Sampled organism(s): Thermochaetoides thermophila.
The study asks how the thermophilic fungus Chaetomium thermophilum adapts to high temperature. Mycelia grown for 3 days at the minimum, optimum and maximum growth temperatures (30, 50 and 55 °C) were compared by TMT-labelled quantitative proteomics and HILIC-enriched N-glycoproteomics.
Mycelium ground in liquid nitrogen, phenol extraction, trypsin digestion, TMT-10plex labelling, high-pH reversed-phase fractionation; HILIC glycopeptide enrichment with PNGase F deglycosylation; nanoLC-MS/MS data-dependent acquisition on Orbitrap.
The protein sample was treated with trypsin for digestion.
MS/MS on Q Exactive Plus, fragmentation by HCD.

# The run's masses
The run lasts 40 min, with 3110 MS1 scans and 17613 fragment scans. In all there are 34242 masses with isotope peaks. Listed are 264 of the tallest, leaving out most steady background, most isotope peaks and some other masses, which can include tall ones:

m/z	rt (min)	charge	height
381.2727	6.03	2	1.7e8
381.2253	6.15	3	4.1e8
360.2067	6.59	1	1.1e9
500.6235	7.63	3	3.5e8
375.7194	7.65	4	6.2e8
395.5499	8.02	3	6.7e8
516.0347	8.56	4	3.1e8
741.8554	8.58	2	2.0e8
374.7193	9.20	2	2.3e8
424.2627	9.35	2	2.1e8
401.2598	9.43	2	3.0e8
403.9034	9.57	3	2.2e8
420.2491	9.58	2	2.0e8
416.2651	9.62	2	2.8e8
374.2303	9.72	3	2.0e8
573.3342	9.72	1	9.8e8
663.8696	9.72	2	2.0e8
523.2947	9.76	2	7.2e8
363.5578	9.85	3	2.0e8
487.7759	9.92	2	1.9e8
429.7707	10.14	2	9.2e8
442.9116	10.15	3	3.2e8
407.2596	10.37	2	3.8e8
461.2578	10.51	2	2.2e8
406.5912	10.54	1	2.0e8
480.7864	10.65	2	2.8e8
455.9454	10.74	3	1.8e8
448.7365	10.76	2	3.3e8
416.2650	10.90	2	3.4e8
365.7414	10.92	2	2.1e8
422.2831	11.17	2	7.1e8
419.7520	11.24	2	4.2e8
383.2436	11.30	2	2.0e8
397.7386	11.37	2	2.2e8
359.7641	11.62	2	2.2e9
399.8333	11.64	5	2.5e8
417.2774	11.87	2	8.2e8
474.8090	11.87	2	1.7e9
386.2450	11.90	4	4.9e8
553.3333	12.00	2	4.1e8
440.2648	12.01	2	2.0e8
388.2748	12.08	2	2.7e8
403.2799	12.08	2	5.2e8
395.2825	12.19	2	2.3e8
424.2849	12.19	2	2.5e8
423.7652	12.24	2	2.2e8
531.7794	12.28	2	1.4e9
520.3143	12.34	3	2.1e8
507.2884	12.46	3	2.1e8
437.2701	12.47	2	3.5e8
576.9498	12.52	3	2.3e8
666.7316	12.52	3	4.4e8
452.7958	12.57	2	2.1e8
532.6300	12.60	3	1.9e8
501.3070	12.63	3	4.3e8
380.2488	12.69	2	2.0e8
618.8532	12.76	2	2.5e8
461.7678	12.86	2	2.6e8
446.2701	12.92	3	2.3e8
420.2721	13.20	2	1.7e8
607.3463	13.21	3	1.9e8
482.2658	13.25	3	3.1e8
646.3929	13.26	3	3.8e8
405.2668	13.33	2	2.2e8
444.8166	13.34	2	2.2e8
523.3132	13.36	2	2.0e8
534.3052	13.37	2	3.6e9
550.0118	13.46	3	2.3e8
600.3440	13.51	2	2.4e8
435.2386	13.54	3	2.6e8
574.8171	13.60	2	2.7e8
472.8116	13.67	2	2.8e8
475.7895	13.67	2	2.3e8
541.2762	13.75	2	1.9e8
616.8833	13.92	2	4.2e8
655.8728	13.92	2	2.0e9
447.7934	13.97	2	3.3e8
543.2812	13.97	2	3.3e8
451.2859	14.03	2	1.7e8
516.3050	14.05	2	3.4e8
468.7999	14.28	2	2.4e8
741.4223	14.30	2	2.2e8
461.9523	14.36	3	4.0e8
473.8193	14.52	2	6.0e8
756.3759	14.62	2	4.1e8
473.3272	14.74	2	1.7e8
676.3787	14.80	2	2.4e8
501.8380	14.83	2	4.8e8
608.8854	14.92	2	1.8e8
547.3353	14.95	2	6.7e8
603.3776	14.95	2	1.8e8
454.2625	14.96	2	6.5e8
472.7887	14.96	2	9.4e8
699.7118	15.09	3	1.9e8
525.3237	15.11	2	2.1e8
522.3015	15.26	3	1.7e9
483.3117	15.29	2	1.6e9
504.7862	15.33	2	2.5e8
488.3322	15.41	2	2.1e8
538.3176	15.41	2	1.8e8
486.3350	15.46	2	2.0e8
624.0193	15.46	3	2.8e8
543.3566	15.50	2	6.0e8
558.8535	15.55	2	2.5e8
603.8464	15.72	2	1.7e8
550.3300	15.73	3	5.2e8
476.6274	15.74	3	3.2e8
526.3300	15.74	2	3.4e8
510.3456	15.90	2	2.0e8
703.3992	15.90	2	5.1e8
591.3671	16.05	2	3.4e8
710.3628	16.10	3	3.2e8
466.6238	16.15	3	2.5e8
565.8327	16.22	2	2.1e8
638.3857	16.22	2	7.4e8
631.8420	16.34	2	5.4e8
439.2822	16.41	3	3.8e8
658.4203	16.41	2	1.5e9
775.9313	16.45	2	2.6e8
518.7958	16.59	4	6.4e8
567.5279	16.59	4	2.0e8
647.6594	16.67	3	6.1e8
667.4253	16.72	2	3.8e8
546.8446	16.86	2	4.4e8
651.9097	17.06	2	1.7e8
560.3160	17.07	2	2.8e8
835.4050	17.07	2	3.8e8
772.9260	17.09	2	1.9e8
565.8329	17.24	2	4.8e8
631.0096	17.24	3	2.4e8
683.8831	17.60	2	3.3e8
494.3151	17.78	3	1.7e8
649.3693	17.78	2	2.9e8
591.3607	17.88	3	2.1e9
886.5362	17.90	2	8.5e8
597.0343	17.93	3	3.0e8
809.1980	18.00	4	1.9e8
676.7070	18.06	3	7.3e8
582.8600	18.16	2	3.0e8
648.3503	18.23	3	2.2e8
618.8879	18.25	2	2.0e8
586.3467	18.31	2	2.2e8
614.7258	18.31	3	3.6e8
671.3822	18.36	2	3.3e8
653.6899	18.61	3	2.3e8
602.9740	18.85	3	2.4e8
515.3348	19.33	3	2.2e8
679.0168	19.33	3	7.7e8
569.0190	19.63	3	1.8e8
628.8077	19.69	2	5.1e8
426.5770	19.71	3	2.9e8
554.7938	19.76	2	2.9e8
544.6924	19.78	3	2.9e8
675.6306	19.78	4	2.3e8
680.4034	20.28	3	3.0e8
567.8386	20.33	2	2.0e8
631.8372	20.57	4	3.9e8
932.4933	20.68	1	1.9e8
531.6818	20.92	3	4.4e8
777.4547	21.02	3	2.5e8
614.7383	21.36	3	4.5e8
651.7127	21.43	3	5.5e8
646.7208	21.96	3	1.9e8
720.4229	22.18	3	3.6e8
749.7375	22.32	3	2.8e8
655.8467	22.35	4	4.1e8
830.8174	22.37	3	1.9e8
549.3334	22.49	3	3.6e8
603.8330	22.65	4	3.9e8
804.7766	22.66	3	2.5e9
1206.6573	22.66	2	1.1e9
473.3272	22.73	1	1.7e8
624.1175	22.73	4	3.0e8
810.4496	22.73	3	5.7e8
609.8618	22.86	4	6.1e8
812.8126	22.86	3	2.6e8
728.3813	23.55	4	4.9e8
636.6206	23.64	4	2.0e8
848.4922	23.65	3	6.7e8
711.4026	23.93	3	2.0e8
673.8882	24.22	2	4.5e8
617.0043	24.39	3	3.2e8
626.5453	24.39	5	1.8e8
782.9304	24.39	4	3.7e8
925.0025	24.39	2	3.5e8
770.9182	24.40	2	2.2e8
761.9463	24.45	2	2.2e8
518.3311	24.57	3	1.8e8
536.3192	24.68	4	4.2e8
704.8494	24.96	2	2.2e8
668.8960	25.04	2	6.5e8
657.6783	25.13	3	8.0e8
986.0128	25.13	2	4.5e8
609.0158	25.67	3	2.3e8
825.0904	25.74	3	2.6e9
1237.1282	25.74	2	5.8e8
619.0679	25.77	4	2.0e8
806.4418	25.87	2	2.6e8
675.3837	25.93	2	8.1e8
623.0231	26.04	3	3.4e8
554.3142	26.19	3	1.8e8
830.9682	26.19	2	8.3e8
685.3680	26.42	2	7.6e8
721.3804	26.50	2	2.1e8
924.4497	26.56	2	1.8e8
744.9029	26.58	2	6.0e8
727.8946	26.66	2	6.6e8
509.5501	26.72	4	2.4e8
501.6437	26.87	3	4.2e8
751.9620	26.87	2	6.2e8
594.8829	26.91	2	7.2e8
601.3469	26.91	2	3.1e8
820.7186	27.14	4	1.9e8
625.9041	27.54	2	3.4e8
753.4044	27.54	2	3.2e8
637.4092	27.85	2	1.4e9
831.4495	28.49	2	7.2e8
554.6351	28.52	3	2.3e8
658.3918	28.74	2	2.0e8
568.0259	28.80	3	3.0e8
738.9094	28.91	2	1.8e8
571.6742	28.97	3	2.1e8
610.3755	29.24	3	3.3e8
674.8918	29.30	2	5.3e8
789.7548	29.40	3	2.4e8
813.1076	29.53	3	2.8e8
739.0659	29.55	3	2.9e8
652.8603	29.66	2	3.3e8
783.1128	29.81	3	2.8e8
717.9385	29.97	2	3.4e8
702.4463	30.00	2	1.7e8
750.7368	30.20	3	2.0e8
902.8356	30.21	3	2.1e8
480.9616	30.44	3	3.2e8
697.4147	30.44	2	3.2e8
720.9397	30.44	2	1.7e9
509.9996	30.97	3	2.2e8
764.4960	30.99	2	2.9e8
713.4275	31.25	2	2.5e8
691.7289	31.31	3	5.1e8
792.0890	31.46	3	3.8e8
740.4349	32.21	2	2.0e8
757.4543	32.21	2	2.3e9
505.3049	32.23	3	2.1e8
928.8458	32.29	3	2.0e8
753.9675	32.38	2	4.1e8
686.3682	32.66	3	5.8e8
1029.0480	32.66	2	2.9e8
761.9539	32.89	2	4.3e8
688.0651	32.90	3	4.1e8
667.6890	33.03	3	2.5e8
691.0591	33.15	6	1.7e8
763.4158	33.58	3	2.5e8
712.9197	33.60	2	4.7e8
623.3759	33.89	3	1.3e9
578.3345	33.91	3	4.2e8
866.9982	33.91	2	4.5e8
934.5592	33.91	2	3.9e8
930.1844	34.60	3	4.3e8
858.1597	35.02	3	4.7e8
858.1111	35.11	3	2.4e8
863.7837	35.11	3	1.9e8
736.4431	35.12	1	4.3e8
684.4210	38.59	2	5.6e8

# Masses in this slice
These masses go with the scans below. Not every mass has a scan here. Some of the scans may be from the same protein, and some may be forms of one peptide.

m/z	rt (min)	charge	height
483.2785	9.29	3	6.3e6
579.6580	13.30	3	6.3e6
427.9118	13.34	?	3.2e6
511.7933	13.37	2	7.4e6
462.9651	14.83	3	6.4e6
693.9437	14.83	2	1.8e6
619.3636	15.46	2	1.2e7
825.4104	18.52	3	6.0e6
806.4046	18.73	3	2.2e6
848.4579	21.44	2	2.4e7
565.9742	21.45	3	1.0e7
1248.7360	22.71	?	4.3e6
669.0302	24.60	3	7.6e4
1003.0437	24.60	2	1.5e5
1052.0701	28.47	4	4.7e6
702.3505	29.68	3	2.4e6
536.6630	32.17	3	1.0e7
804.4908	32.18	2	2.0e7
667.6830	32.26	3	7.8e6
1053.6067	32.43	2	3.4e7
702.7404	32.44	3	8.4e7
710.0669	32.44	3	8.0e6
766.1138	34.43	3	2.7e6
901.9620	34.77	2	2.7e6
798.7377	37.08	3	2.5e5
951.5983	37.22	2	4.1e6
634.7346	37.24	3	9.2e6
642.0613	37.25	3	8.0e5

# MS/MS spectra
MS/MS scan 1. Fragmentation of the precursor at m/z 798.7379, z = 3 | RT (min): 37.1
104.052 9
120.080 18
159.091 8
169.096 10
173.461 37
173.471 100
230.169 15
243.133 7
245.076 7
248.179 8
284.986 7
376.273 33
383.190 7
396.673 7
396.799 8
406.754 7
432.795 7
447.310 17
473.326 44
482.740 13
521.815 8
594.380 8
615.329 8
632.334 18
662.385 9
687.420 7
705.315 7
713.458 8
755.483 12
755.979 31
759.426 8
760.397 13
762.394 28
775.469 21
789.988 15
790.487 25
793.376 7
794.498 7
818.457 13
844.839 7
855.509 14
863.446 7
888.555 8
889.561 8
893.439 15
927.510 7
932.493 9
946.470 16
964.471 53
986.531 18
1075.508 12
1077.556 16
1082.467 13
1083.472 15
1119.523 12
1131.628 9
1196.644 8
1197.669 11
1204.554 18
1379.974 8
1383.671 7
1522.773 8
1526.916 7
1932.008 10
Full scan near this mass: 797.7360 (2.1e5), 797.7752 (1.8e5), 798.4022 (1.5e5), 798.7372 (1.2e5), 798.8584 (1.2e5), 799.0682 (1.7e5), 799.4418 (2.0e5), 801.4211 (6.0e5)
Call: [TMT6plex]-AQADFMAILEEWQSLQER (confidence 0.99)
Fragment assignments:
m/z 104.052: imm. M
m/z 120.080: imm. F
m/z 159.091: imm. W
m/z 230.169: whole tag
m/z 615.329: b4
m/z 632.334: y5
m/z 760.397: y6
m/z 762.394: b5
m/z 893.439: b6
m/z 946.470: y7
m/z 964.471: b7
m/z 1075.508: y8
m/z 1077.556: b8
m/z 1204.554: y9

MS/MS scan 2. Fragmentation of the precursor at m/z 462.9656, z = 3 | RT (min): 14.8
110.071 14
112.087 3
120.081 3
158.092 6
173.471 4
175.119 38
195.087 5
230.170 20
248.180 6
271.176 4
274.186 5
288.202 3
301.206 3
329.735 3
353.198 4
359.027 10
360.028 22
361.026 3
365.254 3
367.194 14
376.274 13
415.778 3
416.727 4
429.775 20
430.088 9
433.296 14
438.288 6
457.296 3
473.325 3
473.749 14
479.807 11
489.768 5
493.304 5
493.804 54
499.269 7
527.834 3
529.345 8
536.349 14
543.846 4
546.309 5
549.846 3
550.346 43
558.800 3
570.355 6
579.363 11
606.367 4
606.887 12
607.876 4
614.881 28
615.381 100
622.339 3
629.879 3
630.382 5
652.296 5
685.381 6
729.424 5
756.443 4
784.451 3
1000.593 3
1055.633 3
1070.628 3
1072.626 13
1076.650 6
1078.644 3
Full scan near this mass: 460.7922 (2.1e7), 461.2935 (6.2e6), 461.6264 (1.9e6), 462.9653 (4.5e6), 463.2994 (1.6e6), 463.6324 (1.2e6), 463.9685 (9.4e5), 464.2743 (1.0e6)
Call: [TMT6plex]-AK[TMT6plex]AEQLLR (confidence 0.99)
Fragment assignments:
m/z 112.087: imm. R-NH3
m/z 158.092: y1-NH3
m/z 175.119: y1
m/z 230.170: whole tag
m/z 271.176: y2-NH3
m/z 288.202: y2
m/z 301.206: b1
m/z 329.735: b2(2+)
m/z 365.254: b3(2+)
m/z 429.775: b4(2+)
m/z 493.804: b5(2+)
m/z 529.345: y4
m/z 543.846: y7(2+)
m/z 550.346: b6(2+)
m/z 606.887: b7(2+)
m/z 729.424: y6

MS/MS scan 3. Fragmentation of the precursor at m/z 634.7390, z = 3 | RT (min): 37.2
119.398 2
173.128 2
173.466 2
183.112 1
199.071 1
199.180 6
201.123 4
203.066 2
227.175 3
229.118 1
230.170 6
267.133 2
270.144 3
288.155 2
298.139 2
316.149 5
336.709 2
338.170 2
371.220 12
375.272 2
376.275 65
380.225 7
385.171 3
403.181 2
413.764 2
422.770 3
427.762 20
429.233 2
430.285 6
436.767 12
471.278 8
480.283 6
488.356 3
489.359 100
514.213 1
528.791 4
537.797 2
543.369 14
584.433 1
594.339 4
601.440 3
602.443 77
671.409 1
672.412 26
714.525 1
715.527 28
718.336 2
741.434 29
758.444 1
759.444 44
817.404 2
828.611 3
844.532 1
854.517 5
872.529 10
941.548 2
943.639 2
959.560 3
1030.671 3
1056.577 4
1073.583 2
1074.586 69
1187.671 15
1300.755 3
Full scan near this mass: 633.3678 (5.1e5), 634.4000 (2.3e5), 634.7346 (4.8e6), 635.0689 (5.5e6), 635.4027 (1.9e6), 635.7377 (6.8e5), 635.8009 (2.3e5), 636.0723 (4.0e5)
Call: [TMT6plex]-TVIESISDLLLIK[TMT6plex] (confidence 0.90)
Fragment assignments:
m/z 173.128: internal SI-CO
m/z 183.112: internal SI-H2O
m/z 199.180: internal LL-CO
m/z 201.123: internal SI
m/z 203.066: internal SD
m/z 227.175: internal LL
m/z 229.118: internal DL
m/z 230.170: whole tag
m/z 270.144: internal SIS-H2O
m/z 288.155: internal SIS
m/z 298.139: internal ISD-H2O
m/z 316.149: internal ISD
m/z 376.275: y1
m/z 403.181: internal SISD
m/z 429.233: internal VIES
m/z 430.285: b2
m/z 489.359: y2
m/z 543.369: b3
m/z 584.433: y3-H2O
m/z 602.443: y3
m/z 671.409: y10-H2O(2+)
m/z 672.412: b4
m/z 715.527: y4
m/z 741.434: b5-H2O
m/z 759.444: b5
m/z 828.611: y5
m/z 844.532: a6
m/z 854.517: b6-H2O
m/z 872.529: b6
m/z 941.548: b7-H2O
m/z 943.639: y6
m/z 959.560: b7
m/z 1030.671: y7
m/z 1056.577: b8-H2O
m/z 1074.586: b8
m/z 1187.671: b9
m/z 1300.755: b10

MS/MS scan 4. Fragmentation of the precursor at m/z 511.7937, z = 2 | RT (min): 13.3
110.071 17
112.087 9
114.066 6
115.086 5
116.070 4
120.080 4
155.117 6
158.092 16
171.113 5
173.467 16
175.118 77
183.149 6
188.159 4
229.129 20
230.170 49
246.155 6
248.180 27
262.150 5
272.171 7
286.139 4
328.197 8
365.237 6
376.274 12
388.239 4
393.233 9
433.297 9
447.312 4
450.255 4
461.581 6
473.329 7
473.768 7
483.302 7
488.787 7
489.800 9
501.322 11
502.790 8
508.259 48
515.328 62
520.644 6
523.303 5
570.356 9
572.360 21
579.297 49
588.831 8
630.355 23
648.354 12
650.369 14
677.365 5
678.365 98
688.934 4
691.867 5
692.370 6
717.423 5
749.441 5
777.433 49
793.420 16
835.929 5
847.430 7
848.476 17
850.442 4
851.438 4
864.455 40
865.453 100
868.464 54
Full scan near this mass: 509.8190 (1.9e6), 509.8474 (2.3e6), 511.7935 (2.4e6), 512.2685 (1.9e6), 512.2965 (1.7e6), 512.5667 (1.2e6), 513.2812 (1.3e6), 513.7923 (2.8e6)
Call: [TMT6plex]-YDAVVAR (confidence 0.99)
Fragment assignments:
m/z 112.087: imm. R-NH3
m/z 158.092: y1-NH3
m/z 171.113: internal AV
m/z 175.118: y1
m/z 229.129: y2-NH3
m/z 230.170: whole tag
m/z 246.155: y2
m/z 286.139: internal DAV
m/z 328.197: y3-NH3
m/z 365.237: a1
m/z 393.233: b1
m/z 502.790: p-H2O(2+)
m/z 508.259: b2
m/z 515.328: y5
m/z 579.297: b3
m/z 630.355: y6
m/z 650.369: a4
m/z 678.365: b4
m/z 749.441: a5
m/z 777.433: b5
m/z 848.476: b6

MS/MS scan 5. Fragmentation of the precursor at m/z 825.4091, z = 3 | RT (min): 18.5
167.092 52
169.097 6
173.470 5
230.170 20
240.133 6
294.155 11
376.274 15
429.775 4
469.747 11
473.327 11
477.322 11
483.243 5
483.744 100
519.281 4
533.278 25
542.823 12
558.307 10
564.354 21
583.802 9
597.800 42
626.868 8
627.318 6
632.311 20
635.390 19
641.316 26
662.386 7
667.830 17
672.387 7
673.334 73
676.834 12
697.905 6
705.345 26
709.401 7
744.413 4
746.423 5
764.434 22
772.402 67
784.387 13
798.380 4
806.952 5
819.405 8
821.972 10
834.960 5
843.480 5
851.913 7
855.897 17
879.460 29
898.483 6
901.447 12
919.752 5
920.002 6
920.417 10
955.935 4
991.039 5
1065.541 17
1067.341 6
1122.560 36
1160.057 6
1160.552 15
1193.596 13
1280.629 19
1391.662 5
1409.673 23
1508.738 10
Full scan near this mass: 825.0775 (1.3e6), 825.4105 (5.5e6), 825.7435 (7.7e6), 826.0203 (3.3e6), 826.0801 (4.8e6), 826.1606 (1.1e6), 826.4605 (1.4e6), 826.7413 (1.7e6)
Call: [TMT6plex]-GGVDDVH[Carbamidomethyl]VESAGWDEASTK[TMT6plex] (confidence 0.90)
Fragment assignments:
m/z 230.170: whole tag
m/z 294.155: internal VH[Carbamidomethyl]
m/z 376.274: y1
m/z 477.322: y2
m/z 483.744: b7(2+)
m/z 533.278: b8(2+)
m/z 558.307: b4
m/z 564.354: y3
m/z 597.800: b9(2+)
m/z 632.311: b10-H2O(2+)
m/z 635.390: y4
m/z 641.316: b10(2+)
m/z 667.830: b11-H2O(2+)
m/z 673.334: b5
m/z 676.834: b11(2+)
m/z 705.345: b12(2+)
m/z 746.423: y5-H2O
m/z 764.434: y5
m/z 772.402: b6
m/z 798.380: b13(2+)
m/z 819.405: p-H2O(3+)
m/z 851.913: y13(2+)
m/z 855.897: b14(2+)
m/z 879.460: y6
m/z 901.447: y14(2+)
m/z 920.417: b15(2+)
m/z 955.935: b16(2+)
m/z 1065.541: b8
m/z 1122.560: y8
m/z 1193.596: y9
m/z 1280.629: y10
m/z 1391.662: b12-H2O
m/z 1409.673: b12
m/z 1508.738: y12

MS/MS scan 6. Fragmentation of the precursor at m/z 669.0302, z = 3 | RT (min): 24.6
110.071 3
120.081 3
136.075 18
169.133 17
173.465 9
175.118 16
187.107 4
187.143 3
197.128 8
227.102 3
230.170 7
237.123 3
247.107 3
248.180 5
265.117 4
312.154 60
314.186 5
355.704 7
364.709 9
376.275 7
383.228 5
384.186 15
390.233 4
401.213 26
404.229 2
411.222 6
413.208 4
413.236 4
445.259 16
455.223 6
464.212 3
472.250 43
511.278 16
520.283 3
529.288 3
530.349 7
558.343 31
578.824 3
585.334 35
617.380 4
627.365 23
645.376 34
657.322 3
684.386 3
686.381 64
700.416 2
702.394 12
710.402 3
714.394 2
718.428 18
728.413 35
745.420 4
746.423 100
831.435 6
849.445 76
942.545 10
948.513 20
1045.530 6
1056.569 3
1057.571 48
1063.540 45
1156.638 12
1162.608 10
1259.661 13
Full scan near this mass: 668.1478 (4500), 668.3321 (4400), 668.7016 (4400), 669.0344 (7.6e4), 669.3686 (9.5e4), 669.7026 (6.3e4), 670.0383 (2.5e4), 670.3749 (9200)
Call: [TMT6plex]-GTGLSTPVDVYTIAPER (confidence 0.99)
Fragment assignments:
m/z 136.075: imm. Y
m/z 169.133: internal PV-CO
m/z 175.118: y1
m/z 197.128: internal PV
m/z 227.102: internal PE
m/z 230.170: whole tag
m/z 237.123: internal YT-CO
m/z 247.107: internal YT-H2O
m/z 265.117: internal YT
m/z 312.154: internal PVD
m/z 383.228: internal TIAP
m/z 384.186: y3-NH3
m/z 401.213: y3
m/z 411.222: internal PVDV
m/z 445.259: b3
m/z 455.223: y4-NH3
m/z 472.250: y4
m/z 530.349: a4
m/z 558.343: b4
m/z 585.334: y5
m/z 617.380: a5
m/z 627.365: b5-H2O
m/z 645.376: b5
m/z 686.381: y6
m/z 718.428: a6
m/z 728.413: b6-H2O
m/z 746.423: b6
m/z 831.435: y7-H2O
m/z 849.445: y7
m/z 942.545: b8
m/z 948.513: y8
m/z 1045.530: y9-H2O
m/z 1057.571: b9
m/z 1063.540: y9
m/z 1156.638: b10
m/z 1162.608: y10
m/z 1259.661: y11

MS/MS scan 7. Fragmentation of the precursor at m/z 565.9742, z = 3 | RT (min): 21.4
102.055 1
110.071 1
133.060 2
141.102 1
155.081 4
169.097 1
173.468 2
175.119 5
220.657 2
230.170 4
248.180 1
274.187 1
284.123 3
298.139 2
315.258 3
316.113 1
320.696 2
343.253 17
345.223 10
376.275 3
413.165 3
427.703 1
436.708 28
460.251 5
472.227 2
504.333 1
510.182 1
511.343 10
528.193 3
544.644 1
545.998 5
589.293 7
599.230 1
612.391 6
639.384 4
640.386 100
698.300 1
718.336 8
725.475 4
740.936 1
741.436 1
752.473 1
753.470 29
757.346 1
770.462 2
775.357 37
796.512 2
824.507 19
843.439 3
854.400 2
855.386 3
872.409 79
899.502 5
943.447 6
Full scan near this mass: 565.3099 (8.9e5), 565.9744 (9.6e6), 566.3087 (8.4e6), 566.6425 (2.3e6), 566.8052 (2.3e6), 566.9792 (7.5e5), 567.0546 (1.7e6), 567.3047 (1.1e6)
Call: [TMT6plex]-LPAEIAPGEEDAVR (confidence 0.99)
Fragment assignments:
m/z 102.055: imm. E
m/z 141.102: internal PA-CO
m/z 155.081: internal PG
m/z 169.097: internal PA
m/z 175.119: y1
m/z 230.170: whole tag
m/z 274.187: y2
m/z 284.123: internal PGE
m/z 298.139: internal PAE
m/z 315.258: a1
m/z 316.113: internal GEE
m/z 343.253: b1
m/z 345.223: y3
m/z 413.165: internal PGEE
m/z 427.703: y8-H2O(2+)
m/z 436.708: y8(2+)
m/z 460.251: y4
m/z 472.227: y9(2+)
m/z 511.343: b3
m/z 528.193: internal PGEED
m/z 589.293: y5
m/z 599.230: internal PGEEDA
m/z 612.391: a4
m/z 640.386: b4
m/z 718.336: y6
m/z 725.475: a5
m/z 753.470: b5
m/z 757.346: y7-H2O
m/z 775.357: y7
m/z 796.512: a6
m/z 824.507: b6
m/z 854.400: y8-H2O
m/z 855.386: y8-NH3
m/z 872.409: y8
m/z 943.447: y9

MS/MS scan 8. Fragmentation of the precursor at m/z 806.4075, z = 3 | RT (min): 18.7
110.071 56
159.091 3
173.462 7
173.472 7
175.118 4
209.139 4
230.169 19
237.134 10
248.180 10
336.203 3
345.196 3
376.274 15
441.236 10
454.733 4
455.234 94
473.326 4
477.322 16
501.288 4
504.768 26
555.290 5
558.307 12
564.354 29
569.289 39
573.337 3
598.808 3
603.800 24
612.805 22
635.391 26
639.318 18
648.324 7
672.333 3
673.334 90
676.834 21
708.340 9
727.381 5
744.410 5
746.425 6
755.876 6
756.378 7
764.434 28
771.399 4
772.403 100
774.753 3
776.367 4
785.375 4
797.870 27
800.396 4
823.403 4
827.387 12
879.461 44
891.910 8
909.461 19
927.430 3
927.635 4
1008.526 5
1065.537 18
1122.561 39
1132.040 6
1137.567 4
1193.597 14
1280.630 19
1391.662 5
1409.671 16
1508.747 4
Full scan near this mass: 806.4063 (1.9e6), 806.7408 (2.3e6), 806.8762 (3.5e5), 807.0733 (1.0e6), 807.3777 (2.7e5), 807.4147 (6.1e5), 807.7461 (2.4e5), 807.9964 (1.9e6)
Relative to scan 5, this peptide measures about 57.00 Da lighter. The peaks in common include that scan's y3, y4, y5, y6, y8, y9, y10 and y12. Moved by the same mass, divided by the ion's charge: that scan's b7(2+) to 455.234, b8 to 1008.526, b8(2+) to 504.768, b9(2+) to 569.289, b10(2+) to 612.805.
Call: [TMT6plex]-GGVDDVHVESAGWDEASTK[TMT6plex] (confidence 0.90)
Fragment assignments:
m/z 110.071: imm. H
m/z 159.091: imm. W
m/z 209.139: internal VH-CO
m/z 230.169: whole tag
m/z 237.134: internal VH
m/z 336.203: internal VHV
m/z 376.274: y1
m/z 455.234: b7(2+)
m/z 477.322: y2
m/z 504.768: b8(2+)
m/z 558.307: b4
m/z 564.354: y3
m/z 569.289: b9(2+)
m/z 603.800: b10-H2O(2+)
m/z 612.805: b10(2+)
m/z 635.391: y4
m/z 639.318: b11-H2O(2+)
m/z 648.324: b11(2+)
m/z 673.334: b5
m/z 676.834: b12(2+)
m/z 744.410: a6
m/z 746.425: y5-H2O
m/z 764.434: y5
m/z 772.403: b6
m/z 800.396: p-H2O(3+)
m/z 823.403: y13(2+)
m/z 827.387: b14(2+)
m/z 879.461: y6
m/z 891.910: b15(2+)
m/z 909.461: b7
m/z 927.430: b16(2+)
m/z 1008.526: b8
m/z 1065.537: y7
m/z 1122.561: y8
m/z 1137.567: b9
m/z 1193.597: y9
m/z 1280.630: y10
m/z 1391.662: y11-H2O
m/z 1409.671: y11
m/z 1508.747: y12

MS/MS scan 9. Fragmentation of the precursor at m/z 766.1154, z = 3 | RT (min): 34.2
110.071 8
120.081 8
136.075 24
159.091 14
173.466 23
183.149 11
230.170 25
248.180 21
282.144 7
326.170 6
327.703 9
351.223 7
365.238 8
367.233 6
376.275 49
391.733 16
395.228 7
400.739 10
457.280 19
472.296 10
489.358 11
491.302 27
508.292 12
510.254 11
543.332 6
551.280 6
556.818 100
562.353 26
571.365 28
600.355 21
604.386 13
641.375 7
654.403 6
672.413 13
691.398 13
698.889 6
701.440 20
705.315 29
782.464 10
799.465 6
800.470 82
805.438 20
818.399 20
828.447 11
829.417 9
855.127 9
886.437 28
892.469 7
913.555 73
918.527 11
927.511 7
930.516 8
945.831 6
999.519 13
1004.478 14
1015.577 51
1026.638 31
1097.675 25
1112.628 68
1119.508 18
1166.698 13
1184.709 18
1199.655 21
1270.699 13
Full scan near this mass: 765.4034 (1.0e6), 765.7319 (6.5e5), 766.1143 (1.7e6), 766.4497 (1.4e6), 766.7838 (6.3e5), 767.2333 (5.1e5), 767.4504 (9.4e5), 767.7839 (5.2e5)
Call: [TMT6plex]-EIVTQLLASPPLNEWK[TMT6plex] (confidence 0.99)
Fragment assignments:
m/z 159.091: imm. W
m/z 230.170: whole tag
m/z 282.144: internal SPP
m/z 376.275: y1
m/z 395.228: internal SPPL
m/z 472.296: b2
m/z 508.292: y6(2+)
m/z 551.280: internal PPLNE
m/z 556.818: y7(2+)
m/z 562.353: y2
m/z 571.365: b3
m/z 654.403: b4-H2O
m/z 672.413: b4
m/z 691.398: y3
m/z 782.464: b5-H2O
m/z 800.470: b5
m/z 805.438: y4
m/z 913.555: b6
m/z 918.527: y5
m/z 1015.577: y6
m/z 1026.638: b7
m/z 1097.675: b8
m/z 1112.628: y7
m/z 1166.698: b9-H2O
m/z 1184.709: b9
m/z 1199.655: y8
m/z 1270.699: y9

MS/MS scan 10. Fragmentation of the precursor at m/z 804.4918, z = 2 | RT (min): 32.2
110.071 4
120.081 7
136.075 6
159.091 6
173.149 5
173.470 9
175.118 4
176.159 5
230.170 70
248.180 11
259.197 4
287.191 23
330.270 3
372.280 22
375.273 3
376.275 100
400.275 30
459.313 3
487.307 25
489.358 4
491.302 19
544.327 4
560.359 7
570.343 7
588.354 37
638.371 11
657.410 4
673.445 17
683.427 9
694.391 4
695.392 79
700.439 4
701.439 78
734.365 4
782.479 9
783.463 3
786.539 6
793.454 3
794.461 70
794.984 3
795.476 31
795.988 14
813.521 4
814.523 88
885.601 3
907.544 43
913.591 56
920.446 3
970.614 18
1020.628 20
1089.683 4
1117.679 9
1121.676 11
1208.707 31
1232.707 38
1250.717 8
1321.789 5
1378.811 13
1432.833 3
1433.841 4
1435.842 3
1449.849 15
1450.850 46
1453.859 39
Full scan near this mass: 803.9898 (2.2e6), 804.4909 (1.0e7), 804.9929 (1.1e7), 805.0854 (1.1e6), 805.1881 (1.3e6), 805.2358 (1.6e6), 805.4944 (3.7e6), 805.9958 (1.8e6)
Call: [TMT6plex]-GISTLIVGFDK[TMT6plex] (confidence 0.99)
Fragment assignments:
m/z 120.081: imm. F
m/z 230.170: whole tag
m/z 259.197: a1
m/z 287.191: b1
m/z 372.280: a2
m/z 376.275: y1
m/z 400.275: b2
m/z 459.313: a3
m/z 487.307: b3
m/z 491.302: y2
m/z 560.359: a4
m/z 570.343: b4-H2O
m/z 588.354: b4
m/z 638.371: y3
m/z 673.445: a5
m/z 683.427: b5-H2O
m/z 695.392: y4
m/z 701.439: b5
m/z 794.461: y5
m/z 814.523: b6
m/z 885.601: a7
m/z 907.544: y6
m/z 913.591: b7
m/z 970.614: b8
m/z 1020.628: y7
m/z 1089.683: a9
m/z 1117.679: b9
m/z 1121.676: y8
m/z 1208.707: y9
m/z 1232.707: b10
m/z 1321.789: y10

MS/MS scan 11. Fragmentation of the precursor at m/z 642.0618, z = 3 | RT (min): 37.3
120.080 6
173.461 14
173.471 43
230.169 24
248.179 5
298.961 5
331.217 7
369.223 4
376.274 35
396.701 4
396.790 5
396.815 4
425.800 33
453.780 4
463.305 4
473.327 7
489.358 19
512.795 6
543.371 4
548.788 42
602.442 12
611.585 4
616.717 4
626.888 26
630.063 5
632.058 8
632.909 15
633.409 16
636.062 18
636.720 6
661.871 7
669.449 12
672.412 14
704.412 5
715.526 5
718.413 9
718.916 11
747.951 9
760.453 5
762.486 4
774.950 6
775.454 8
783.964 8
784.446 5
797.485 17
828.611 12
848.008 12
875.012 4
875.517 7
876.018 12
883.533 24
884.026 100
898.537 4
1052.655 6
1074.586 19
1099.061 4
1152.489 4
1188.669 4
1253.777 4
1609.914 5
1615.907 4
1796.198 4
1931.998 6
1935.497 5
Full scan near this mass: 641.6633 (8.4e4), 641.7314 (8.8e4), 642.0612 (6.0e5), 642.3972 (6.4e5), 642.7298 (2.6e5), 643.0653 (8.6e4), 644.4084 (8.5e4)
Relative to scan 3, this peptide measures about 21.97 Da heavier. Shared peaks include that scan's b3, b4, y1, y2, y3, y4 and y5. Shifted by that mass: that scan's y7 to 1052.655.
Call: [TMT6plex]-TVIESISDLLLIK[TMT6plex] and a sodium ion in place of a proton (+21.982 Da), position not fixed by the fragments (confidence 0.90)
Fragment assignments:
m/z 230.169: whole tag
m/z 331.217: b1
m/z 376.274: y1
m/z 489.358: y2
m/z 543.371: b3
m/z 602.442: y3
m/z 626.888: y9(2+)
m/z 636.062: p-H2O(3+)
m/z 672.412: b4
m/z 715.526: y4
m/z 747.951: y11(2+)
m/z 797.485: y12(2+)
m/z 828.611: y5
m/z 1052.655: y7

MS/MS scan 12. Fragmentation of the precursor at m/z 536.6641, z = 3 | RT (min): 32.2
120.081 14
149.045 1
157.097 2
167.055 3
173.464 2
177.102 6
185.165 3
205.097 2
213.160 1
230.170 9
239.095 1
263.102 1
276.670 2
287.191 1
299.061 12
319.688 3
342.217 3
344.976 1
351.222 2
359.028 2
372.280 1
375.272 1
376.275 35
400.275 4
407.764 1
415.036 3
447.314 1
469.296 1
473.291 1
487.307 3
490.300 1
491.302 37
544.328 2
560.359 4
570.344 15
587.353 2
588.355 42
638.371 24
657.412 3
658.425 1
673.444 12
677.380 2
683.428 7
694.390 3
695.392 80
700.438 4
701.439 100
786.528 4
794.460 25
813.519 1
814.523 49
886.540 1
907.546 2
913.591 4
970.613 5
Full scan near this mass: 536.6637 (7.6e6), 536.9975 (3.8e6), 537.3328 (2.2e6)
Same neutral mass as scan 10, at another charge and at about the same time. The peaks in common include scan 10's b7, b8, y1, y2, y3, y4, y5 and y6.
Call: [TMT6plex]-GISTLIVGFDK[TMT6plex] (confidence 0.99)
Fragment assignments:
m/z 120.081: imm. F
m/z 157.097: internal VG
m/z 177.102: internal GF-CO
m/z 185.165: internal IV-CO
m/z 205.097: internal GF
m/z 213.160: internal IV
m/z 230.170: whole tag
m/z 263.102: internal FD
m/z 287.191: b1
m/z 319.688: y3(2+)
m/z 372.280: a2
m/z 376.275: y1
m/z 400.275: b2
m/z 469.296: b3-H2O
m/z 473.291: y2-H2O
m/z 487.307: b3
m/z 491.302: y2
m/z 560.359: a4
m/z 570.344: b4-H2O
m/z 588.355: b4
m/z 638.371: y3
m/z 673.444: a5
m/z 677.380: y4-H2O
m/z 683.428: b5-H2O
m/z 695.392: y4
m/z 701.439: b5
m/z 786.528: a6
m/z 794.460: y5
m/z 814.523: b6
m/z 907.546: y6
m/z 913.591: b7
m/z 970.613: b8

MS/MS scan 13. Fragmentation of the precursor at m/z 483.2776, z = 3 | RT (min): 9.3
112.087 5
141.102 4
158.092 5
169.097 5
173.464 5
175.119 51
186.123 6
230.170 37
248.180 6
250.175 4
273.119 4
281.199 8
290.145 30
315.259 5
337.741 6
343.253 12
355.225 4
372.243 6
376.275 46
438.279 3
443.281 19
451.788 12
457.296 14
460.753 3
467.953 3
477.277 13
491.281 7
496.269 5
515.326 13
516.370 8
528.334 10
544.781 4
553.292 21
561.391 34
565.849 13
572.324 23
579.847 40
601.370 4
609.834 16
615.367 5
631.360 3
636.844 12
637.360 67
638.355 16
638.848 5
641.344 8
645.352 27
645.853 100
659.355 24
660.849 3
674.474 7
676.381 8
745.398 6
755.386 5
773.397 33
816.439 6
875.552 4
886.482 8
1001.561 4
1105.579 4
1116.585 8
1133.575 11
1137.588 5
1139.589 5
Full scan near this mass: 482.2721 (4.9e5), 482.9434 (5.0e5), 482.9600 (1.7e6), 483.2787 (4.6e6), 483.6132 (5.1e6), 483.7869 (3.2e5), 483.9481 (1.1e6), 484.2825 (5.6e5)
Call: [TMT6plex]-LNASGK[TMT6plex]EDR (confidence 0.99)
Fragment assignments:
m/z 112.087: imm. R-NH3
m/z 158.092: y1-NH3
m/z 175.119: y1
m/z 230.170: whole tag
m/z 273.119: y2-NH3
m/z 290.145: y2
m/z 315.259: a1
m/z 343.253: b1
m/z 457.296: b2
m/z 460.753: y6(2+)
m/z 477.277: p-H2O(3+)
m/z 496.269: y7(2+)
m/z 515.326: b6(2+)
m/z 528.334: b3
m/z 544.781: y8-NH3(2+)
m/z 553.292: y8(2+)
m/z 579.847: b7(2+)
m/z 615.367: b4
m/z 631.360: internal SGK[TMT6plex]E
m/z 637.360: b8(2+)
m/z 659.355: internal GK[TMT6plex]ED
m/z 816.439: y5-NH3
m/z 1105.579: y8

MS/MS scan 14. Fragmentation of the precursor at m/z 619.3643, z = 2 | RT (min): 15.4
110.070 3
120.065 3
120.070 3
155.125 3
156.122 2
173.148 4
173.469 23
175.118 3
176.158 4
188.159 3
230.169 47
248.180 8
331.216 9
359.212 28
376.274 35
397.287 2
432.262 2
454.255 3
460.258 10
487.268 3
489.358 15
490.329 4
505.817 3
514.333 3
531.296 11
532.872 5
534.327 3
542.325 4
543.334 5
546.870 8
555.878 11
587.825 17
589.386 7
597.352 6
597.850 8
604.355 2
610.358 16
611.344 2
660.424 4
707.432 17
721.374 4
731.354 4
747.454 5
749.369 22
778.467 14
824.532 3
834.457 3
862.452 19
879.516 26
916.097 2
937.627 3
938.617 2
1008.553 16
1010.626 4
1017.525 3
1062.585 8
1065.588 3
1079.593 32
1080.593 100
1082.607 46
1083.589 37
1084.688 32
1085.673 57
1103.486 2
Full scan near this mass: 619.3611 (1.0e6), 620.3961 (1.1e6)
Call: [TMT6plex]-ETASMIK[TMT6plex] (confidence 0.95)
Fragment assignments:
m/z 230.169: whole tag
m/z 331.216: a1
m/z 359.212: b1
m/z 376.274: y1
m/z 432.262: a2
m/z 460.258: b2
m/z 489.358: y2
m/z 531.296: b3
m/z 610.358: p-H2O(2+)
m/z 707.432: y4
m/z 721.374: a5
m/z 731.354: b5-H2O
m/z 749.369: b5
m/z 778.467: y5
m/z 834.457: a6
m/z 862.452: b6
m/z 879.516: y6

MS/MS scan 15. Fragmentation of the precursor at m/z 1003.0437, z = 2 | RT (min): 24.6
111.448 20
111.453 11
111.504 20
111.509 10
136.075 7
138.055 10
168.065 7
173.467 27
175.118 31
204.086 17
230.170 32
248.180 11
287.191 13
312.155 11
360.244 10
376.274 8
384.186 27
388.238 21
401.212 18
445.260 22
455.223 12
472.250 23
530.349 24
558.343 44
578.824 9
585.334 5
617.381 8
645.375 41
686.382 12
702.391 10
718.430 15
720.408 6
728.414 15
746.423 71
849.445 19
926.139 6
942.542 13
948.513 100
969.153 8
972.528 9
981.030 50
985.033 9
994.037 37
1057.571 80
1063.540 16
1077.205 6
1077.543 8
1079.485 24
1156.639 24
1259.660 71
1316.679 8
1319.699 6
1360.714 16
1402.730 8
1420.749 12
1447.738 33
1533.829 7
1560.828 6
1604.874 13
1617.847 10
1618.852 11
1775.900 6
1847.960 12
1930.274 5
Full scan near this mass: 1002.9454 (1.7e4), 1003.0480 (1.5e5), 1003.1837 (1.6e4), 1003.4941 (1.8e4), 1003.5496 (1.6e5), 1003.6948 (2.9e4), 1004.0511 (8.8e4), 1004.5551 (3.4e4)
Same neutral mass as scan 6, in a different charge state and at about the same time. Recurring here: scan 6's y3, y4, y5, y6, y7, y8, y9 and y11.
Call: [TMT6plex]-GTGLSTPVDVYTIAPER (confidence 0.99)
Fragment assignments:
m/z 136.075: imm. Y
m/z 175.118: y1
m/z 230.170: whole tag
m/z 287.191: b1
m/z 312.155: internal PVD
m/z 360.244: a2
m/z 384.186: y3-NH3
m/z 388.238: b2
m/z 401.212: y3
m/z 445.260: b3
m/z 455.223: y4-NH3
m/z 472.250: y4
m/z 530.349: a4
m/z 558.343: b4
m/z 585.334: y5
m/z 617.381: a5
m/z 645.375: b5
m/z 686.382: y6
m/z 718.430: a6
m/z 728.414: b6-H2O
m/z 746.423: b6
m/z 849.445: y7
m/z 942.542: b8
m/z 948.513: y8
m/z 994.037: p-H2O(2+)
m/z 1057.571: b9
m/z 1063.540: y9
m/z 1156.639: b10
m/z 1259.660: y11
m/z 1319.699: b11
m/z 1360.714: y12
m/z 1402.730: b12-H2O
m/z 1420.749: b12
m/z 1447.738: y13
m/z 1533.829: b13
m/z 1560.828: y14
m/z 1604.874: b14
m/z 1617.847: y15
m/z 1618.852: y15+i

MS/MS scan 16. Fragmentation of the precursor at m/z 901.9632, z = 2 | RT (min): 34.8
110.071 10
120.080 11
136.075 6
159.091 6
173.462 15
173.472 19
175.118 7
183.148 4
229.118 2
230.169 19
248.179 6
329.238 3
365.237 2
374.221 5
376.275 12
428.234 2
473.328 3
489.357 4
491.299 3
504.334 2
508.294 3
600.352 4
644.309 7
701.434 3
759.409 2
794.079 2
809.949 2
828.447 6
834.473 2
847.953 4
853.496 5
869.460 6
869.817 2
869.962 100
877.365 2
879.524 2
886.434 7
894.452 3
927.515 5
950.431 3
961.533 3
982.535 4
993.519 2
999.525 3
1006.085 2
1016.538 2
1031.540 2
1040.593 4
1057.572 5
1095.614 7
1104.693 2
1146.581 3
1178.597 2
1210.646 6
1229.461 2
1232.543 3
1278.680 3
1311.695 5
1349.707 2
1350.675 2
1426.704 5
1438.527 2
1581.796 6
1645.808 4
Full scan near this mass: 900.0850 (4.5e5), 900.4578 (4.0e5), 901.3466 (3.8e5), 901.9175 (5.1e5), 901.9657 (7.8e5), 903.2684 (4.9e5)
Call: [TMT6plex]-M[Oxidation]DTDLEIFGFLTR (confidence 0.90)
Fragment assignments:
m/z 120.080: imm. F
m/z 175.118: y1
m/z 230.169: whole tag
m/z 428.234: b2-CH4SO
m/z 644.309: b4-CH4SO
m/z 853.496: y7
m/z 869.962: p-CH4SO(2+)
m/z 886.434: b6-CH4SO
m/z 950.431: b6
m/z 982.535: y8
m/z 1095.614: y9
m/z 1146.581: b8-CH4SO
m/z 1210.646: y10
m/z 1311.695: y11
m/z 1350.675: b10-CH4SO
m/z 1426.704: y12

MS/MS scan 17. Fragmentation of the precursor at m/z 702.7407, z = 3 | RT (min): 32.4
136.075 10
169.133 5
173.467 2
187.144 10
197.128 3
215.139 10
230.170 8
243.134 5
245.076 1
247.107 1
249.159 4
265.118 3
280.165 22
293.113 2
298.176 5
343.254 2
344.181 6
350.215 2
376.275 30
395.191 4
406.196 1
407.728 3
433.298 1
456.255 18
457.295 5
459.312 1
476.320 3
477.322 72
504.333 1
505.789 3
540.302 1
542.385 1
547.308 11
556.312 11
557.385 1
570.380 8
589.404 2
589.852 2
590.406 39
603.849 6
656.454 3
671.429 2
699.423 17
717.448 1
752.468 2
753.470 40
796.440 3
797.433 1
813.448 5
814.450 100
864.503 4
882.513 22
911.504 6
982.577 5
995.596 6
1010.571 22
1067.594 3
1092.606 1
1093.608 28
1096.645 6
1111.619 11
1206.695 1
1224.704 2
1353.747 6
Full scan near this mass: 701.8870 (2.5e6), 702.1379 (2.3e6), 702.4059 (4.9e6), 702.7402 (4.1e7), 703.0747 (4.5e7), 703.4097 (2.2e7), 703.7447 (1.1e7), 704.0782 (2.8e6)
Call: [TMT6plex]-LNLEDPVTIEYITK[TMT6plex] (confidence 0.99)
Fragment assignments:
m/z 136.075: imm. Y
m/z 169.133: internal PV-CO
m/z 187.144: internal TI-CO
m/z 197.128: internal PV
m/z 215.139: internal TI
m/z 230.170: whole tag
m/z 243.134: internal LE
m/z 245.076: internal ED
m/z 265.118: internal EY-CO
m/z 280.165: internal PVT-H2O
m/z 293.113: internal EY
m/z 298.176: internal PVT
m/z 343.254: b1
m/z 344.181: internal TIE
m/z 376.275: y1
m/z 406.196: internal IEY
m/z 457.295: b2
m/z 459.312: y2-H2O
m/z 477.322: y2
m/z 540.302: internal PVTIE
m/z 542.385: a3
m/z 570.380: b3
m/z 589.852: y8-NH3(2+)
m/z 590.406: y3
m/z 671.429: a4
m/z 699.423: b4
m/z 753.470: y4
m/z 796.440: b5-H2O
m/z 814.450: b5
m/z 864.503: y5-H2O
m/z 882.513: y5
m/z 911.504: b6
m/z 982.577: a7
m/z 995.596: y6
m/z 1010.571: b7
m/z 1093.608: b8-H2O
m/z 1096.645: y7
m/z 1111.619: b8
m/z 1206.695: b9-H2O
m/z 1224.704: b9
m/z 1353.747: b10

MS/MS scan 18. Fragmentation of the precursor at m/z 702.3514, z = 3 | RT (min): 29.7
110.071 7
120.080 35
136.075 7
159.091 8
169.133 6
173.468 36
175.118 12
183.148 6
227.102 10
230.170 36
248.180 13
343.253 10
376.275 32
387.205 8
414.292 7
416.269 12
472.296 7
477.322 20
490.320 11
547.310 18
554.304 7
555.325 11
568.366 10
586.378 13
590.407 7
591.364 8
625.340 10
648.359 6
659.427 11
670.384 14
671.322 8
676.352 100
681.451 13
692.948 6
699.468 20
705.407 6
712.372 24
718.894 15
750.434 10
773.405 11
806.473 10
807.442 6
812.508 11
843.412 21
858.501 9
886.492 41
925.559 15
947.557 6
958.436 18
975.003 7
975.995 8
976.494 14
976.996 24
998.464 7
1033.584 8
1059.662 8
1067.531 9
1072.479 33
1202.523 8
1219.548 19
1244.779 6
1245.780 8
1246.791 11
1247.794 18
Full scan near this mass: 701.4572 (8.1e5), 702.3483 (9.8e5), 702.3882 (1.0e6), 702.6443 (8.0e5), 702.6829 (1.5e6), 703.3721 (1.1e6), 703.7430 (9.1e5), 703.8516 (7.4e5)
Call: [TMT6plex]-SVMEPLFNDMSAHLER (confidence 0.99)
Fragment assignments:
m/z 110.071: imm. H
m/z 120.080: imm. F
m/z 175.118: y1
m/z 227.102: internal EP
m/z 230.170: whole tag
m/z 416.269: b2
m/z 547.310: b3
m/z 554.304: y4
m/z 625.340: y5
m/z 648.359: a4
m/z 676.352: b4
m/z 712.372: y6
m/z 773.405: b5
m/z 843.412: y7
m/z 886.492: b6
m/z 958.436: y8
m/z 1072.479: y9
m/z 1202.523: y10-NH3
m/z 1219.548: y10

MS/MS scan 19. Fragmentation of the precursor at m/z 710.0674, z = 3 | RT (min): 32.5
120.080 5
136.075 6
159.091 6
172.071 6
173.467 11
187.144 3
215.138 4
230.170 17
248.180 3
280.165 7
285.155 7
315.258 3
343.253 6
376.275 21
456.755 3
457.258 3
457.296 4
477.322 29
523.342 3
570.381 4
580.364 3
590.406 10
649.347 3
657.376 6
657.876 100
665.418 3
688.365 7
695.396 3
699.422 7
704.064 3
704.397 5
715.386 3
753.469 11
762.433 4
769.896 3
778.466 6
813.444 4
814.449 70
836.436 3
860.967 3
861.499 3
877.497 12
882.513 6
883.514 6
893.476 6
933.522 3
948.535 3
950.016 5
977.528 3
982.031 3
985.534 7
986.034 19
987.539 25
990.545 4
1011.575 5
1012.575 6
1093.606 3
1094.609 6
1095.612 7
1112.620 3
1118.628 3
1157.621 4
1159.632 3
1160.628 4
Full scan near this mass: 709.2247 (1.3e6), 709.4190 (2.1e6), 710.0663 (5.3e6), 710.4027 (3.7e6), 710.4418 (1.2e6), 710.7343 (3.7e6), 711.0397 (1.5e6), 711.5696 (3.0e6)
Relative to scan 17, this peptide measures about 21.98 Da heavier. Recurring here: scan 17's b2, b3, b4, b5, y1, y2, y3 and y4. Shifted by that mass: that scan's y7 to 1118.628.
Call: [TMT6plex]-LNLEDPVTIEYITK[TMT6plex] and a sodium ion in place of a proton (+21.982 Da), position not fixed by the fragments (confidence 0.90)
Fragment assignments:
m/z 136.075: imm. Y
m/z 187.144: internal TI-CO
m/z 215.138: internal TI
m/z 230.170: whole tag
m/z 315.258: a1
m/z 343.253: b1
m/z 376.275: y1
m/z 457.296: b2
m/z 477.322: y2
m/z 570.381: b3
m/z 590.406: y3
m/z 657.876: y9(2+)
m/z 699.422: b4
m/z 704.064: p-H2O(3+)
m/z 704.397: p-NH3(3+)
m/z 715.386: y10(2+)
m/z 753.469: y4
m/z 814.449: b5
m/z 893.476: y13(2+)
m/z 1093.606: b8-H2O
m/z 1118.628: y7

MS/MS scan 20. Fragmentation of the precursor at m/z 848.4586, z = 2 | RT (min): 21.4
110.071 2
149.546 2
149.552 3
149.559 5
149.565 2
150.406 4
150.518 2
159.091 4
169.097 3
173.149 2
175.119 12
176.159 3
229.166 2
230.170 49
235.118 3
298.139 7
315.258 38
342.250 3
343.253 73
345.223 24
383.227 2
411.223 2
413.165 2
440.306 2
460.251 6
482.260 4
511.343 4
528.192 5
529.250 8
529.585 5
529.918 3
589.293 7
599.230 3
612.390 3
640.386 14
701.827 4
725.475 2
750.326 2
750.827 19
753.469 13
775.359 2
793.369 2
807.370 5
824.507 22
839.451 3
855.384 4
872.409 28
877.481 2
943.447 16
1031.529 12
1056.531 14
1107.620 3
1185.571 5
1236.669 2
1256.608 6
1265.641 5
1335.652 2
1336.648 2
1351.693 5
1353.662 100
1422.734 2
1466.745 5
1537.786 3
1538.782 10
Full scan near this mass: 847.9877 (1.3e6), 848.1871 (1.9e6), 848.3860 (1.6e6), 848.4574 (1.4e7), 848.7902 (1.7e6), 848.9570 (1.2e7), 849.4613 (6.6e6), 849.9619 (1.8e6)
Same neutral mass as scan 7, at another charge and at about the same time. The peaks in common include scan 7's b6, y1, y3, y4, y5, y7, y8 and y9.
Call: [TMT6plex]-LPAEIAPGEEDAVR (confidence 0.99)
Fragment assignments:
m/z 169.097: internal PA
m/z 175.119: y1
m/z 230.170: whole tag
m/z 298.139: internal PAE
m/z 315.258: a1
m/z 343.253: b1
m/z 345.223: y3
m/z 411.223: internal PAEI
m/z 413.165: internal PGEE
m/z 440.306: b2
m/z 460.251: y4
m/z 482.260: internal PAEIA
m/z 511.343: b3
m/z 528.192: internal PGEED
m/z 589.293: y5
m/z 599.230: internal PGEEDA
m/z 612.390: a4
m/z 640.386: b4
m/z 725.475: a5
m/z 753.469: b5
m/z 775.359: y7
m/z 824.507: b6
m/z 839.451: p-H2O(2+)
m/z 855.384: y8-NH3
m/z 872.409: y8
m/z 943.447: y9
m/z 1056.531: y10
m/z 1107.620: b9
m/z 1185.571: y11
m/z 1236.669: b10
m/z 1256.608: y12
m/z 1335.652: y13-H2O
m/z 1336.648: y13-H2O+i
m/z 1351.693: b11
m/z 1353.662: y13
m/z 1422.734: b12

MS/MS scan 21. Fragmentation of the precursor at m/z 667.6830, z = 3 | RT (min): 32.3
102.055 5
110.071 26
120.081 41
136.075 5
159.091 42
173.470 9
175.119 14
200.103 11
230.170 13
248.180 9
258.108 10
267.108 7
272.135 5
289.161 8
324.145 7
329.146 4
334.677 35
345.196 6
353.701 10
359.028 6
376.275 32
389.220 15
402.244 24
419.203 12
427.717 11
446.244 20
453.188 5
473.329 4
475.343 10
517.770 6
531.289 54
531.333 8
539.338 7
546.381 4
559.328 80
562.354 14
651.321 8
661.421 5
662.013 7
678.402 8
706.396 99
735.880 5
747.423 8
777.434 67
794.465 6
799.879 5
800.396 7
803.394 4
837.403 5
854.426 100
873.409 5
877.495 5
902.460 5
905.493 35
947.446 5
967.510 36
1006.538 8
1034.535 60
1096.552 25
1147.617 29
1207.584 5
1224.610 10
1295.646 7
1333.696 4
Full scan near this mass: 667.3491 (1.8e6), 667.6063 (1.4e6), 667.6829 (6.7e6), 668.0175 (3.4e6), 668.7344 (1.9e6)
Call: [TMT6plex]-DTIFAQELWHEINR (confidence 0.99)
Fragment assignments:
m/z 102.055: imm. E
m/z 110.071: imm. H
m/z 120.081: imm. F
m/z 159.091: imm. W
m/z 175.119: y1
m/z 200.103: internal AQ
m/z 230.170: whole tag
m/z 258.108: internal QE
m/z 267.108: internal HE
m/z 272.135: y2-NH3
m/z 289.161: y2
m/z 324.145: internal WH
m/z 329.146: internal AQE
m/z 334.677: y5(2+)
m/z 345.196: b1
m/z 402.244: y3
m/z 419.203: y6-NH3(2+)
m/z 427.717: y6(2+)
m/z 446.244: b2
m/z 453.188: internal WHE
m/z 531.289: y4
m/z 531.333: a3
m/z 559.328: b3
m/z 651.321: y5-NH3
m/z 662.013: p-NH3(3+)
m/z 678.402: a4
m/z 706.396: b4
m/z 735.880: b10(2+)
m/z 777.434: b5
m/z 800.396: b11(2+)
m/z 837.403: y6-NH3
m/z 854.426: y6
m/z 877.495: a6
m/z 905.493: b6
m/z 967.510: y7
m/z 1006.538: a7
m/z 1034.535: b7
m/z 1096.552: y8
m/z 1147.617: b8
m/z 1207.584: y9-NH3
m/z 1224.610: y9
m/z 1295.646: y10
m/z 1333.696: b9

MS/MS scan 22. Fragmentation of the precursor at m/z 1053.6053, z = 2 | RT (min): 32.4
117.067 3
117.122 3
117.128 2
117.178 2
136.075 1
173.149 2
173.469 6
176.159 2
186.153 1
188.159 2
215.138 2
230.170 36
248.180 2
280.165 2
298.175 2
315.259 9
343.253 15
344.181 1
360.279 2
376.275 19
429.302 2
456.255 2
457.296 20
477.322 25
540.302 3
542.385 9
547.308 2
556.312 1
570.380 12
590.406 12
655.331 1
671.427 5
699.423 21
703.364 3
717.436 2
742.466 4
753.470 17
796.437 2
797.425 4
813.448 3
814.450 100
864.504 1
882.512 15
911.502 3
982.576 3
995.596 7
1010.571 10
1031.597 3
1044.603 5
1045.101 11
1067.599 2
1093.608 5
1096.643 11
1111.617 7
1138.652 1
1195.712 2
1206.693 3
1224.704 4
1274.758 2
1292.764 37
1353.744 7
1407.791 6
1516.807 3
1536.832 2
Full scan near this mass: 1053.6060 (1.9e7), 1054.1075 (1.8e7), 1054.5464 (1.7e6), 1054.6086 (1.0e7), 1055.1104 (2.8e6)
Same neutral mass as scan 17, at another charge and at about the same time. The peaks in common include scan 17's b10, y1, y2, y3, y4, y5, y6 and y7.
Call: [TMT6plex]-LNLEDPVTIEYITK[TMT6plex] (confidence 0.99)
Fragment assignments:
m/z 136.075: imm. Y
m/z 215.138: internal TI
m/z 230.170: whole tag
m/z 280.165: internal PVT-H2O
m/z 298.175: internal PVT
m/z 315.259: a1
m/z 343.253: b1
m/z 344.181: internal TIE
m/z 376.275: y1
m/z 429.302: a2
m/z 457.296: b2
m/z 477.322: y2
m/z 540.302: internal PVTIE
m/z 542.385: a3
m/z 570.380: b3
m/z 590.406: y3
m/z 671.427: a4
m/z 699.423: b4
m/z 703.364: internal PVTIEY
m/z 753.470: y4
m/z 796.437: b5-H2O
m/z 797.425: b5-NH3
m/z 814.450: b5
m/z 864.504: y5-H2O
m/z 882.512: y5
m/z 911.502: b6
m/z 982.576: a7
m/z 995.596: y6
m/z 1010.571: b7
m/z 1044.603: p-H2O(2+)
m/z 1045.101: p-NH3(2+)
m/z 1093.608: b8-H2O
m/z 1096.643: y7
m/z 1111.617: b8
m/z 1195.712: y8
m/z 1206.693: b9-H2O
m/z 1224.704: b9
m/z 1274.758: y9-H2O
m/z 1292.764: y9
m/z 1353.744: b10
m/z 1407.791: y10
m/z 1516.807: b11
m/z 1536.832: y11

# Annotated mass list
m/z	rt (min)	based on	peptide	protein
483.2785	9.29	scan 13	[TMT6plex]-LNASGK[TMT6plex]EDR	Exportin-T (G0SHK4)
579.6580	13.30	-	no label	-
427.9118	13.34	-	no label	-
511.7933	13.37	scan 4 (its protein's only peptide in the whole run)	[TMT6plex]-YDAVVAR	Copper transport protein (G0SCC2) (rests on one peptide)
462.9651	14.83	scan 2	[TMT6plex]-AK[TMT6plex]AEQLLR	Exportin-T (G0SHK4)
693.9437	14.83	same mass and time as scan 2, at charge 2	[TMT6plex]-AK[TMT6plex]AEQLLR	Exportin-T (G0SHK4)
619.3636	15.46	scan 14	[TMT6plex]-ETASMIK[TMT6plex]	Aminopeptidase-like protein (G0SGR2)
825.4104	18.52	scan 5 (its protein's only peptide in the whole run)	[TMT6plex]-GGVDDVH[Carbamidomethyl]VESAGWDEASTK[TMT6plex]	Putative nicotinamide mononucleotide transmembrane transporter protein (G0SD11) (rests on one peptide)
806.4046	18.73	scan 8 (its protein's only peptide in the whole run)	[TMT6plex]-GGVDDVHVESAGWDEASTK[TMT6plex]	Putative nicotinamide mononucleotide transmembrane transporter protein (G0SD11) (rests on one peptide)
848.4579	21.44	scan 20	[TMT6plex]-LPAEIAPGEEDAVR	Aminopeptidase-like protein (G0SGR2)
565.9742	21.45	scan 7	[TMT6plex]-LPAEIAPGEEDAVR	Aminopeptidase-like protein (G0SGR2)
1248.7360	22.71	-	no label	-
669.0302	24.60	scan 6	[TMT6plex]-GTGLSTPVDVYTIAPER	Aminopeptidase-like protein (G0SGR2)
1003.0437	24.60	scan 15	[TMT6plex]-GTGLSTPVDVYTIAPER	Aminopeptidase-like protein (G0SGR2)
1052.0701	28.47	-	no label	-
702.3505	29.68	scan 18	[TMT6plex]-SVMEPLFNDMSAHLER	Exportin-T (G0SHK4)
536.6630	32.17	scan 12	[TMT6plex]-GISTLIVGFDK[TMT6plex]	Proteasome subunit alpha type (G0SHF6)
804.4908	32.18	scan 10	[TMT6plex]-GISTLIVGFDK[TMT6plex]	Proteasome subunit alpha type (G0SHF6)
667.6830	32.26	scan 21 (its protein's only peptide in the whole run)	[TMT6plex]-DTIFAQELWHEINR	MED17 (rests on one peptide)
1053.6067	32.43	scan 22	[TMT6plex]-LNLEDPVTIEYITK[TMT6plex]	Proteasome subunit alpha type (G0SHF6)
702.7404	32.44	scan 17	[TMT6plex]-LNLEDPVTIEYITK[TMT6plex]	Proteasome subunit alpha type (G0SHF6)
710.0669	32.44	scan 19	[TMT6plex]-LNLEDPVTIEYITK[TMT6plex] with a sodium ion in place of a proton (+21.982 Da) (unlocalised)	Proteasome subunit alpha type (G0SHF6)
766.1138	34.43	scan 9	[TMT6plex]-EIVTQLLASPPLNEWK[TMT6plex]	Exportin-T (G0SHK4)
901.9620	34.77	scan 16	[TMT6plex]-M[Oxidation]DTDLEIFGFLTR	Aminopeptidase-like protein (G0SGR2)
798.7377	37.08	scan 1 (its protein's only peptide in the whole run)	[TMT6plex]-AQADFMAILEEWQSLQER	G-patch domain-containing protein (G0S394) (rests on one peptide)
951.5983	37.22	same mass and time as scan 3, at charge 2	[TMT6plex]-TVIESISDLLLIK[TMT6plex]	Exportin-T (G0SHK4)
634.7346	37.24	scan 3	[TMT6plex]-TVIESISDLLLIK[TMT6plex]	Exportin-T (G0SHK4)
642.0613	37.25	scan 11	[TMT6plex]-TVIESISDLLLIK[TMT6plex] with a sodium ion in place of a proton (+21.982 Da) (unlocalised)	Exportin-T (G0SHK4)

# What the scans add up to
- Scans 2, 3, 9, 11, 13 and 18: 5 peptides of Exportin-T (CTHT_0070330, G0SHK4, Chaetomium thermophilum). These scans cover residues 244-252, 285-300, 339-346, 591-603 and 658-673 of its 1054 residues.
- Scans 6, 7, 14, 15, 16 and 20: 4 peptides of Aminopeptidase-like protein (CTHT_0067260, G0SGR2, Chaetomium thermophilum). These scans cover residues 112-142, 296-308 and 460-466 of its 501 residues.
- Scans 10, 12, 17, 19 and 22: 2 peptides of Proteasome subunit alpha type (CTHT_0069850, G0SHF6, Chaetomium thermophilum). These scans cover residues 99-112 and 131-141 of its 269 residues.